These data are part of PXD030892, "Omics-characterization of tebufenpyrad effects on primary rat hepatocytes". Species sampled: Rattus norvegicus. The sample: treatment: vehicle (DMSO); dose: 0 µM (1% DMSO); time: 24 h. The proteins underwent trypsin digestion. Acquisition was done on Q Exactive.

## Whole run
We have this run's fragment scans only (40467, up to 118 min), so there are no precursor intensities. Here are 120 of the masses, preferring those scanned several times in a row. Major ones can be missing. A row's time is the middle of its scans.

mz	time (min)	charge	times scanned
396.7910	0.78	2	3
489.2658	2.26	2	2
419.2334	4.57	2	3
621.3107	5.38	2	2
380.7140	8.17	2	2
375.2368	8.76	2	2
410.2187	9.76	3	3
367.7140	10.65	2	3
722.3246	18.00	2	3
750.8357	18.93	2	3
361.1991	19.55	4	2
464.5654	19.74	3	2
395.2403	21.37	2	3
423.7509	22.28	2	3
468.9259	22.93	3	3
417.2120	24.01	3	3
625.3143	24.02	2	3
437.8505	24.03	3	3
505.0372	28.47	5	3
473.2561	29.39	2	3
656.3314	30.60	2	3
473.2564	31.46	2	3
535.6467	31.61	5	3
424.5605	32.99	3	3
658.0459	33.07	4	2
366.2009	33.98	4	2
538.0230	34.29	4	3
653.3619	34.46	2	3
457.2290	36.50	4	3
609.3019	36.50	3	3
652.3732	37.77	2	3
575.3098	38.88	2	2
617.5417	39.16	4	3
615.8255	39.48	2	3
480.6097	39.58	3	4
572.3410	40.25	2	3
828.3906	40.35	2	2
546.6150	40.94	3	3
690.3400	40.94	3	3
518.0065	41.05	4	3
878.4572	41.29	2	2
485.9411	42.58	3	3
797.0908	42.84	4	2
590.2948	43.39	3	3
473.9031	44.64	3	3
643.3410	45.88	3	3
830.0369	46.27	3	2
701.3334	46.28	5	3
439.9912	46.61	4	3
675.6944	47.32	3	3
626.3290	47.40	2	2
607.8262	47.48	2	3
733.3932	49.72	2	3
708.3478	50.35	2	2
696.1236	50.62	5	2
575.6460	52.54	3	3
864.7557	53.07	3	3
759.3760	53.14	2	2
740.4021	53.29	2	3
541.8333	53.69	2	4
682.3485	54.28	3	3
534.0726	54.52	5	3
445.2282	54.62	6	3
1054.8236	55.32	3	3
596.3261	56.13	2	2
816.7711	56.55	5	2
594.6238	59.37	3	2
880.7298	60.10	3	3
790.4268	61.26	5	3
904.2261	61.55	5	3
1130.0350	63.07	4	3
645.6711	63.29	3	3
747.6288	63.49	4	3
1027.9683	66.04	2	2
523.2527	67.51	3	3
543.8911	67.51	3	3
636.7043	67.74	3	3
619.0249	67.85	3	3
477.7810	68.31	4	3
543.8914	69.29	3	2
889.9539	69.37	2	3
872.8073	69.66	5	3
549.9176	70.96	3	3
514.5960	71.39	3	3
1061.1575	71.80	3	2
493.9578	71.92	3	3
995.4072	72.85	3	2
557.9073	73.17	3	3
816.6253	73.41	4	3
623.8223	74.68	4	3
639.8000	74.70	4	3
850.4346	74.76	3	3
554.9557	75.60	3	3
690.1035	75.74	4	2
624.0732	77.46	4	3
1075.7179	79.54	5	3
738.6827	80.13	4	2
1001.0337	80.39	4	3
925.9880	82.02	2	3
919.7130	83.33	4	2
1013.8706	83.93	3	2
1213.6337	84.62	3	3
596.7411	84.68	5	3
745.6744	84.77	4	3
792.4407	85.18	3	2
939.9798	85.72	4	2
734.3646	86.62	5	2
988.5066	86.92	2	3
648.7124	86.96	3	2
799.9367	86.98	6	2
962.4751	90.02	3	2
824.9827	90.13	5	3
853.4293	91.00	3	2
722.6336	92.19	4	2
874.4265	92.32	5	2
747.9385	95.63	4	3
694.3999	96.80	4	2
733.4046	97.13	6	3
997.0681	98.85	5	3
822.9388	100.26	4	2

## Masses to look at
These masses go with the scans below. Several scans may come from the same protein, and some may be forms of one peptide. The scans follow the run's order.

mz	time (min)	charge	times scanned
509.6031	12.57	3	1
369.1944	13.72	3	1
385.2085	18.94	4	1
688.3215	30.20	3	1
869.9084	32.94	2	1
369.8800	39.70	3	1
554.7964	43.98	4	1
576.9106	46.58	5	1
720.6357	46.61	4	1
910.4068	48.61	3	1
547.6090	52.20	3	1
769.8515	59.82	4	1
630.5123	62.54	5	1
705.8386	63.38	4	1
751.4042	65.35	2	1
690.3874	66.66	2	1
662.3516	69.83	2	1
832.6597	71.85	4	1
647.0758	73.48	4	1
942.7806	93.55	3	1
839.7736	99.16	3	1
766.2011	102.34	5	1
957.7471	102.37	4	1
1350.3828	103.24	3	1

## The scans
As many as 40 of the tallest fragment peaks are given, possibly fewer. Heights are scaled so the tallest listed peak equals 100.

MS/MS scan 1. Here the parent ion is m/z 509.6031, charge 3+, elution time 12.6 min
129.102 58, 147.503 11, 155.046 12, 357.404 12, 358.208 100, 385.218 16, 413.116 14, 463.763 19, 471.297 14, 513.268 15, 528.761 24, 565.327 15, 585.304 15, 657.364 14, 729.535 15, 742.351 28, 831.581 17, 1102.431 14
Fragment matches: 358.208: y4+, 471.297: y5+ +I, 657.364: y7+ +AD, 385.218: b3+ +RLD, 513.268: b4+ +Q, 742.351: b6+ +ND, 528.761: b9++ +KAD, 585.304: b10++ +I, 129.102: y1-H2O+
Candidate peptides:
1) RLDQNDKADIPGGK	90%

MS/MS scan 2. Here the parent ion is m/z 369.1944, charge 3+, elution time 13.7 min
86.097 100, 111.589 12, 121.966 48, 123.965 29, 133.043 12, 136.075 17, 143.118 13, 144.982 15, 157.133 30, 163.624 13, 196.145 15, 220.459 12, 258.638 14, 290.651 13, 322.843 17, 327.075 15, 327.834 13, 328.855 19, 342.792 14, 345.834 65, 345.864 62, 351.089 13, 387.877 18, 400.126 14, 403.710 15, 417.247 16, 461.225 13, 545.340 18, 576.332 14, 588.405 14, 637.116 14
Fragment matches: 417.247: y3+ +IER, 545.340: y4+ +K, 403.710: y6++ +TC[Carbamidomethyl], 461.225: y7++ +D, 157.133: a2+, 86.097: imm. L/I, 133.043: imm. C(cam)
Candidate peptides:
1) ALDTC[Carbamidomethyl]KIER	99%

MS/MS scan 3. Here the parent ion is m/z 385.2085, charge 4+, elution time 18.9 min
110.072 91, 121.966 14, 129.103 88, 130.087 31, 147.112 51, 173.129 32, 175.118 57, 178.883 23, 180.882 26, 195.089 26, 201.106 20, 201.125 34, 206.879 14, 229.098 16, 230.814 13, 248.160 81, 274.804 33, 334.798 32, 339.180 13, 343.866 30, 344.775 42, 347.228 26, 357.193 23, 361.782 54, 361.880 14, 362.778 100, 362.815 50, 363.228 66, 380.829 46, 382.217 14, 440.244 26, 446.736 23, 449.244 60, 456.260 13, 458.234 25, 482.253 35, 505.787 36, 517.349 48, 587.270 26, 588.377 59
Fragment matches: 175.118: y1+ +R, 517.349: y4+ +TLK, 588.377: y5+ +A, 363.228: y6++ +H, 449.244: y8++ +GD, 505.787: y9++ +L, 440.244: y8-H2O++, 110.072: imm. H
Candidate peptides:
1) LGNQDLGDHATLKR	90%

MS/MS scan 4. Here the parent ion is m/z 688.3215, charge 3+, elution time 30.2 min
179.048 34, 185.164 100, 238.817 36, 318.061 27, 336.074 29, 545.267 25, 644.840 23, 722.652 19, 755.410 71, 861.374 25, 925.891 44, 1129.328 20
Fragment matches: 545.267: y5+, 755.410: y7+ +PI, 861.374: y14++, 925.891: y15++ +E, 185.164: a2+
Candidate peptides:
1) VIEDDC[Carbamidomethyl]RQYEPIPGSER	90%

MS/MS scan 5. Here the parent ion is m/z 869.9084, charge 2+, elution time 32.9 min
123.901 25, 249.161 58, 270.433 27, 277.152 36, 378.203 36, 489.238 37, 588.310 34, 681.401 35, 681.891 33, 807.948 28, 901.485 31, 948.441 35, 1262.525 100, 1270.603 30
Fragment matches: 489.238: y4+, 588.310: y5+ +V, 1262.525: y11+, 277.152: b2+ +LY, 378.203: b3+ +T, 249.161: a2+
Candidate peptides:
1) LYTVNAEEC[Carbamidomethyl]AVGQER	90%

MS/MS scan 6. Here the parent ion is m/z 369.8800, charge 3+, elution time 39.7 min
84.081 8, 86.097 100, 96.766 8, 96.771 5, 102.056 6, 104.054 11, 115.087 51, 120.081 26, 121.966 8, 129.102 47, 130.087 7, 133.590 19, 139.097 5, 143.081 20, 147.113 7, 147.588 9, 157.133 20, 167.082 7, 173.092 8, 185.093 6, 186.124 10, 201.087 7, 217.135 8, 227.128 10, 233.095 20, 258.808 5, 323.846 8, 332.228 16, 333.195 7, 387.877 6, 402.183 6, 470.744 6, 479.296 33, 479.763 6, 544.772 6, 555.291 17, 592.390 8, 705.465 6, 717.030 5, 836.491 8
Fragment matches: 147.113: y1+ +K, 332.228: y3+ +GK, 479.296: y4+ +F, 705.465: y6+ +LL, 143.081: b2+ +AA, 129.102: y1-H2O+, 130.087: y1-NH3+, 115.087: a2+, 173.092: internal AE-CO, 186.124: internal GK, 201.087: internal AE, 84.081: imm. K-NH3, 86.097: imm. L/I, 102.056: imm. E, 104.054: imm. M, 120.081: imm. F
Candidate peptides:
1) AAEMLLFGKK	99%

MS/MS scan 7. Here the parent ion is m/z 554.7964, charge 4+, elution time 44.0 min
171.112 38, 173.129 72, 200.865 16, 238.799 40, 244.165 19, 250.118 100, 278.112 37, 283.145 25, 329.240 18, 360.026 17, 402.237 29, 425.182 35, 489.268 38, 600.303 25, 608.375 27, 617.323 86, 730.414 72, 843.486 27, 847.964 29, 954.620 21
Fragment matches: none
Candidate peptides: not identified

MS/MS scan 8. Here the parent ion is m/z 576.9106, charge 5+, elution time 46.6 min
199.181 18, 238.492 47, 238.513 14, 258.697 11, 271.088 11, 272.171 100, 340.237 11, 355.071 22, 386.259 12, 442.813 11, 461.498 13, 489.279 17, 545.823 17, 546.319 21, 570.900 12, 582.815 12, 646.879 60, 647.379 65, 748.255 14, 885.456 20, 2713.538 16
Fragment matches: 489.279: y8++, 545.823: y9++ +I, 646.879: y11++ +TT, 885.456: b8+, 647.379: y11++ isotope
Candidate peptides:
1) AQESKDILVTSEDGITTITFNRPSKK at M+2	60%
2) something unlisted	40%

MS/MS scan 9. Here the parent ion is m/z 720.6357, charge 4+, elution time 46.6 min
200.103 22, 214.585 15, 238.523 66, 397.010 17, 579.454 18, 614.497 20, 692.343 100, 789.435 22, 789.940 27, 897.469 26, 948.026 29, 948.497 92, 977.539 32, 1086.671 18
Fragment matches: 977.539: y8+, 789.435: y14++, 897.469: y16++ +SE, 200.103: b2+ +AQ, 789.940: y14++ isotope
Candidate peptides:
1) AQESKDILVTSEDGITTITFNRPSKK at M+1	60%
2) something unlisted	40%

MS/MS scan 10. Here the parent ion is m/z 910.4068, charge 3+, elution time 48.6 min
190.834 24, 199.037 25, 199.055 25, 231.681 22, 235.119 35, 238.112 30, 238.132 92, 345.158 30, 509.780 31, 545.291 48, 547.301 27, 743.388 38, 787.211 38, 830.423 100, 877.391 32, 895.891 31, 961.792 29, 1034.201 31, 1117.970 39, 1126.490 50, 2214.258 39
Fragment matches: 545.291: y4+, 743.388: y6+ +PT, 830.423: y7+ +S, 1126.490: y19++, 1117.970: y19-NH3++, 345.158: b4-H2O+
Candidate peptides:
1) FGGTIC[Carbamidomethyl]SGDIWDKANC[Carbamidomethyl]DSPTPC[Carbamidomethyl]LR at M+2	60%
2) something unlisted	40%

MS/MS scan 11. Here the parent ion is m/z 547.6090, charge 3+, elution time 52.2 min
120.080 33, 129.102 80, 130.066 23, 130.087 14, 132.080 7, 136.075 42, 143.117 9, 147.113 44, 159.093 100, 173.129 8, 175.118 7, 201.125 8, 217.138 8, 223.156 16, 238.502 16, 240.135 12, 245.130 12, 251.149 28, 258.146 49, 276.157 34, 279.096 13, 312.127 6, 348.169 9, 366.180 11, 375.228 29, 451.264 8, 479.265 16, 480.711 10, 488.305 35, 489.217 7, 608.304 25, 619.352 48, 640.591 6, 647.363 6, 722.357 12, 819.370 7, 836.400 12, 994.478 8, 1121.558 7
Fragment matches: 147.113: y1+ +K, 276.157: y2+ +E, 375.228: y3+ +V, 488.305: y4+ +L, 619.352: y5+ +M, 251.149: b2+ +HL, 366.180: b3+ +D, 479.265: b4+ +L, 240.135: b4++, 608.304: b5+ +E, 722.357: b6+ +N, 836.400: b7+ +N, 129.102: y1-H2O+, 130.087: y1-NH3+, 258.146: y2-H2O+, 130.066: y2-NH3++, 348.169: b3-H2O+, 819.370: b7-NH3+, 223.156: a2+, 159.093: imm. W
Candidate peptides:
1) HLDLENNWMLVEK	99%

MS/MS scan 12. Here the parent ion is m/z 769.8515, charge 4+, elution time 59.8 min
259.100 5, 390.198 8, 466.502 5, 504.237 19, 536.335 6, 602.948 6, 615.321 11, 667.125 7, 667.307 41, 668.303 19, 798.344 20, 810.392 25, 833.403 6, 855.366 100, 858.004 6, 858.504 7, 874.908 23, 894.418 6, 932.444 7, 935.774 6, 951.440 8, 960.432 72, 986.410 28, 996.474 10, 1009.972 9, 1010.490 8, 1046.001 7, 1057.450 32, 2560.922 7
Fragment matches: 390.198: y3+ +QDK, 504.237: y4+ +N, 667.307: y5+ +Y, 798.344: y6+ +M, 855.366: y7+ +G, 986.410: y8+ +M, 1057.450: y9+ +A, 615.321: b6+, 810.392: b14++, 874.908: b15++ +E, 960.432: b18++ +GGG, 1009.972: b19++ +V, 894.418: b16-H2O++, 951.440: b18-H2O++
Candidate peptides:
1) DGSQKVTYLVHDFEEGGGVAMGMYNQDK at M+1	90%

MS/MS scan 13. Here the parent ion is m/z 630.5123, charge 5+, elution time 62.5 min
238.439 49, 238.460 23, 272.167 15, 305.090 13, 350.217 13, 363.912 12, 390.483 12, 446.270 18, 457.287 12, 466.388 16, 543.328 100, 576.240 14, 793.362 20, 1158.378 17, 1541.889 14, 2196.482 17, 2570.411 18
Fragment matches: 446.270: y4+, 543.328: y5+ +P, 272.167: y5++, 350.217: b3+ +VLH, 305.090: internal GSC[Carbamidomethyl]
Candidate peptides:
1) VLHMNMGSC[Carbamidomethyl]IPHLLSHFC[Carbamidomethyl]QNLNPGTIR at M+2	55%
2) something unlisted	45%

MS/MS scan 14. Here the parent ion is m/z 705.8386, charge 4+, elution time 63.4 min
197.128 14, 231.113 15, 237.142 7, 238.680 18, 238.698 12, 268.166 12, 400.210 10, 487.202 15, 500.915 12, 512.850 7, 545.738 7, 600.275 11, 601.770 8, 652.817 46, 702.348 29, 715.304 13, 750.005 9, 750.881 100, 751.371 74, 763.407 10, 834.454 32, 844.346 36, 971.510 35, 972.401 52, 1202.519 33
Fragment matches: 763.407: y6+, 834.454: y7+ +A, 971.510: y8+ +H, 652.817: y11++ +AMM, 702.348: y12++ +V, 750.881: y13++ +P, 500.915: y13+++, 487.202: b4+, 600.275: b5+ +L, 715.304: b6+ +D, 844.346: b7+ +E, 972.401: b8+ +Q, 1202.519: b10-H2O+, 601.770: b10-H2O++, 197.128: internal VP, 268.166: internal PVA
Candidate peptides:
1) DSFHLDEQFTVPVAMMHAQSYPLR at M+1	90%

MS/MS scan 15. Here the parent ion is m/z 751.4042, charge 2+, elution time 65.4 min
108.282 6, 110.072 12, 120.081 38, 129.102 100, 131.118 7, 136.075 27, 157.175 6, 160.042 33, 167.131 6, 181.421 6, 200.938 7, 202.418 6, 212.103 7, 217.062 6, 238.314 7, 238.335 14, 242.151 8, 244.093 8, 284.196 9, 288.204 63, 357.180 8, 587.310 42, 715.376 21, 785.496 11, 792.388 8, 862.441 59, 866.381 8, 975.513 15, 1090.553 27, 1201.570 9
Fragment matches: 288.204: y2+ +LR, 587.310: y5+ +SPD, 715.376: y6+ +Q, 862.441: y7+ +F, 975.513: y8+ +L, 1090.553: y9+ +D, 284.196: b3+ +LGL, 1201.570: y10-NH3+, 242.151: internal LQ, 244.093: internal QD, 120.081: imm. F
Candidate peptides:
1) LGLQDLFQSPDLR	99%

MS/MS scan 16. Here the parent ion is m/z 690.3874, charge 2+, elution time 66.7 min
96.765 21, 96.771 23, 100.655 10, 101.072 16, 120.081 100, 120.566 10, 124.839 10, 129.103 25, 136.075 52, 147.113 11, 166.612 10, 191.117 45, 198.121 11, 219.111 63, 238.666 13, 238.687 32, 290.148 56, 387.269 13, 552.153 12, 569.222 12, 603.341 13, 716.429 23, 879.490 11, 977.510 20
Fragment matches: 147.113: y1+ +K, 603.341: y6+, 716.429: y7+ +L, 219.111: b2+ +AF, 290.148: b3+ +A, 129.103: y1-H2O+, 191.117: a2+, 101.072: imm. Q, 120.081: imm. F
Candidate peptides:
1) AFALNFLQTVAGK	90%

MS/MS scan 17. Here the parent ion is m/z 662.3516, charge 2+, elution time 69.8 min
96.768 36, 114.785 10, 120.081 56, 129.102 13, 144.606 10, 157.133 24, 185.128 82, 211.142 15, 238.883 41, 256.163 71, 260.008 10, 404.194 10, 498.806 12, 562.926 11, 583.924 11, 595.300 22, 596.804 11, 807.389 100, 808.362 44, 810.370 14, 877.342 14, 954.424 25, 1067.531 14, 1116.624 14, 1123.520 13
Fragment matches: none
Candidate peptides: none found

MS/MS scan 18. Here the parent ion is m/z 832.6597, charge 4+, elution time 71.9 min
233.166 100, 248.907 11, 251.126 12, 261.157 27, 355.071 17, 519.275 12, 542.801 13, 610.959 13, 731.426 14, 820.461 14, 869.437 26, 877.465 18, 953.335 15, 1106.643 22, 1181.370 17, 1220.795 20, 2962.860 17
Fragment matches: 519.275: y4+, 731.426: y6+ +VL, 1106.643: y9+ +YVL, 261.157: b2+ +FI, 233.166: a2+
Candidate peptides:
1) FIN[Deamidated]DYGTHYITSGTMGGIYEYVLVLDKEK	45%
2) FINDYGTHYITSGTMGGIYEYVLVLDKEK at M+1	10%
3) something unlisted	45%
Either deamidation, or the instrument picked a heavier isotope.

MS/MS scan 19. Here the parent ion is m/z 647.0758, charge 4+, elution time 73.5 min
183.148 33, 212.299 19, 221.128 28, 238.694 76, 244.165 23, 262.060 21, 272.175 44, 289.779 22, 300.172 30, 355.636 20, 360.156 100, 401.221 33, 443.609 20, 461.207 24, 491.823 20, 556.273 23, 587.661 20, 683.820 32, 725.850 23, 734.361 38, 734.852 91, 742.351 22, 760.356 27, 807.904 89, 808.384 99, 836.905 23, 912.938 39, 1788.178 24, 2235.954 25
Fragment matches: 734.361: y12++, 807.904: y13++ +F, 300.172: b2+ +WL, 401.221: b3+ +T, 760.356: b6+ +PFD, 725.850: y12-NH3++, 742.351: b6-H2O+, 272.175: a2+, 360.156: internal PFD, 461.207: internal TPFD
Candidate peptides:
1) WLTPFDPIFTEADTFHLDKYK at M+1	90%

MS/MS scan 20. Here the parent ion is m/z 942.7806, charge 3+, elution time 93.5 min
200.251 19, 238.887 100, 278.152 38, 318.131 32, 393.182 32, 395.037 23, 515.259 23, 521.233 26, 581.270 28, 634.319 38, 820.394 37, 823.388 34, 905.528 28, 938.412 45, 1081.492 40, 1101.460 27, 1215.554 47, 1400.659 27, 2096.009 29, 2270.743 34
Fragment matches: 278.152: y2+ +MK, 393.182: y3+ +D, 521.233: y4+ +Q, 634.319: y5+ +L, 820.394: y6+ +W, 581.270: b6+, 823.388: b8+ +LE, 938.412: b9+ +D, 1101.460: b10+ +Y
Candidate peptides:
1) SGDHLALEDYLTTDLVEMWLQDMK at M+3	90%

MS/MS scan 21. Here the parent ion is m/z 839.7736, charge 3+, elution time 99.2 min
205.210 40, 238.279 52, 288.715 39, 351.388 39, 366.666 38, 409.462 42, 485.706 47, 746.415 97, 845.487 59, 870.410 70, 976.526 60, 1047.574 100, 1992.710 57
Fragment matches: 746.415: y7+, 845.487: y8+ +V, 976.526: y9+ +M, 1047.574: y10+ +A, 870.410: b8+
Candidate peptides:
1) HDGNVIFSPFGLSVAMVNLMLGAK	60%
2) something unlisted	40%

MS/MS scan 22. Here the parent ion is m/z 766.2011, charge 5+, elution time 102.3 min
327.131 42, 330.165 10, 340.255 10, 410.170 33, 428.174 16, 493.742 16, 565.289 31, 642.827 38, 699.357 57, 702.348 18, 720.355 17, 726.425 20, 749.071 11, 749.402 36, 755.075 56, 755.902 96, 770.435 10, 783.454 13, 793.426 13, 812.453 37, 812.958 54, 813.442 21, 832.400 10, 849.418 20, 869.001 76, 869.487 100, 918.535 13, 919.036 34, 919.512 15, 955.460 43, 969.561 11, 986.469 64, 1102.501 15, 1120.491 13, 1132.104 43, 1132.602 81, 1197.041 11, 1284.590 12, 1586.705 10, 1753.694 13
Fragment matches: 565.289: y4+, 702.348: y5+ +H, 849.418: y6+ +F, 986.469: y7+ +H, 493.742: y7++, 642.827: y10++ +NAI, 699.357: y11++ +L, 755.902: y12++ +L, 812.453: y13++ +L, 869.001: y14++ +L, 918.535: y15++ +V, 1132.104: y19++, 755.075: y19+++, 832.400: y6-NH3+, 1102.501: b10-H2O+, 327.131: internal PDN, 330.165: internal LSE, 812.958: y13++ isotope, 919.036: y15++ isotope, 1132.602: y19++ isotope
Candidate peptides:
1) EATEGKIEDFLSELPDNTVLLLLNAIHFHGFWR at M+2	85%
2) something unlisted	15%

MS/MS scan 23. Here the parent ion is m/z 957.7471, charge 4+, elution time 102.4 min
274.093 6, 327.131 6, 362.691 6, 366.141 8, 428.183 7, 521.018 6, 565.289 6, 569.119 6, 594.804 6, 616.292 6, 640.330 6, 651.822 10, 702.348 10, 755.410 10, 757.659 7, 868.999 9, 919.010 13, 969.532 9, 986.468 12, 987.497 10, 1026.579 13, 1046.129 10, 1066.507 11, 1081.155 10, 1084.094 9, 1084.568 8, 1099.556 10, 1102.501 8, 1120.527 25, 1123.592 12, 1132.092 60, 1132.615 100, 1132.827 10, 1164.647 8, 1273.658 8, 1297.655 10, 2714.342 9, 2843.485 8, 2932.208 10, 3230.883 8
Fragment matches: 565.289: y4+, 702.348: y5+ +H, 986.468: y7+ +HF, 1099.556: y8+ +I, 919.010: y15++, 969.532: y16++ +T, 1026.579: y17++ +N, 1084.094: y18++ +D, 1132.615: y19++ +P, 755.410: y19+++, 616.292: b6+, 1120.527: b10+, 1123.592: y19-H2O++, 1102.501: b10-H2O+, 651.822: b12-H2O++, 327.131: internal PDN, 640.330: internal PDNTVL
Candidate peptides:
1) EATEGKIEDFLSELPDNTVLLLLN[Deamidated]AIHFHGFWR at M+2	75%
2) EATEGKIEDFLSELPDN[Deamidated]TVLLLLNAIHFHGFWR at M+2	10%

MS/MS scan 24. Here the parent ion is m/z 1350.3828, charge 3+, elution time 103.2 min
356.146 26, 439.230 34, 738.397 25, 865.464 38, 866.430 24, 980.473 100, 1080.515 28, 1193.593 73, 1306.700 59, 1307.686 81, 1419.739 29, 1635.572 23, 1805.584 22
Fragment matches: 439.230: y3+ +YTR, 865.464: y8+, 980.473: y9+ +D, 1193.593: y11+ +NV, 1306.700: y12+ +I, 1419.739: y13+ +L, 738.397: b7+, 356.146: internal PEE
Candidate peptides:
1) VGLPEEISPLVC[Carbamidomethyl]FLLSPAASFITGQLINVDGGQALYTR at M+3	55%
2) something unlisted	45%

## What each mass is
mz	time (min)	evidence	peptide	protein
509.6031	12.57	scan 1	RLDQNDKADIPGGK	Serpinf2
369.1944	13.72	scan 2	ALDTC[Carbamidomethyl]KIER	Mttp
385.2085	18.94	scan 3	LGNQDLGDHATLKR	Serpinf2
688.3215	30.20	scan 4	VIEDDC[Carbamidomethyl]RQYEPIPGSER	C8a
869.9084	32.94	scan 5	LYTVNAEEC[Carbamidomethyl]AVGQER	Eci3
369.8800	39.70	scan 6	AAEMLLFGKK	Eci3
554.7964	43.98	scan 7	unknown	-
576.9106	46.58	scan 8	AQESKDILVTSEDGITTITFNRPSKK at M+2 (uncertain)	Eci3, if the peptide is right
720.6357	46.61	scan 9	AQESKDILVTSEDGITTITFNRPSKK at M+1 (uncertain)	Eci3, if the peptide is right
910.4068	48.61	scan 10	FGGTIC[Carbamidomethyl]SGDIWDKANC[Carbamidomethyl]DSPTPC[Carbamidomethyl]LR at M+2 (uncertain)	C8a, if the peptide is right
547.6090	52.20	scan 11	HLDLENNWMLVEK	Adk
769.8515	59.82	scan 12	DGSQKVTYLVHDFEEGGGVAMGMYNQDK at M+1	Idh1
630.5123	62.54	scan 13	VLHMNMGSC[Carbamidomethyl]IPHLLSHFC[Carbamidomethyl]QNLNPGTIR at M+2 (uncertain)	Serpinf2, if the peptide is right
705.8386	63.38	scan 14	DSFHLDEQFTVPVAMMHAQSYPLR at M+1	Serpinf2
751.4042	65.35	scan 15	LGLQDLFQSPDLR	Serpinf2
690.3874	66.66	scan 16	AFALNFLQTVAGK	Mttp
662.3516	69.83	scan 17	unknown	-
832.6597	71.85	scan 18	FIN[Deamidated]DYGTHYITSGTMGGIYEYVLVLDKEK (only a guess)	C8a, if the peptide is right
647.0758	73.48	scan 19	WLTPFDPIFTEADTFHLDKYK at M+1	Serpina10
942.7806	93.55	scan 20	SGDHLALEDYLTTDLVEMWLQDMK at M+3	Serpina10
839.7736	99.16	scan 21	HDGNVIFSPFGLSVAMVNLMLGAK (uncertain)	Serpina10, if the peptide is right
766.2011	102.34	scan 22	EATEGKIEDFLSELPDNTVLLLLNAIHFHGFWR at M+2	Serpinf2
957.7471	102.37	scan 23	EATEGKIEDFLSELPDNTVLLLLN[Deamidated]AIHFHGFWR at M+2 (uncertain)	Serpinf2
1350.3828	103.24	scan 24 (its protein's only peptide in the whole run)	VGLPEEISPLVC[Carbamidomethyl]FLLSPAASFITGQLINVDGGQALYTR at M+3 (uncertain)	Pecr, if the peptide is right (rests on one peptide)

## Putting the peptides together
- Scans 1, 3, 14, 15, 22 and 23: 5 peptides of Serpin family F member 2 (Serpinf2, A0A8I6AQI7). These scans cover residues 122-135, 280-312, 323-346, 424-436 and 525-538 of its 561 residues. Scan 13 may belong here too.
- Scans 2 and 16: 2 peptides of Microsomal triglyceride transfer protein large subunit (Mttp, D4A1W8). These scans cover residues 190-198 and 237-249 of its 896 residues.
- Scans 5 and 6: 2 peptides of Enoyl-CoA delta isomerase 2 (Eci3, A0A0G2K277). These scans cover residues 257-266 and 321-335 of its 355 residues. Scans 8 and 9 may belong here too.
- Scans 19 and 20: 2 peptides of Protein Z-dependent protease inhibitor (Serpina10, Q62975). These scans cover residues 234-254 and 298-321 of its 436 residues. Scan 21 may belong here too.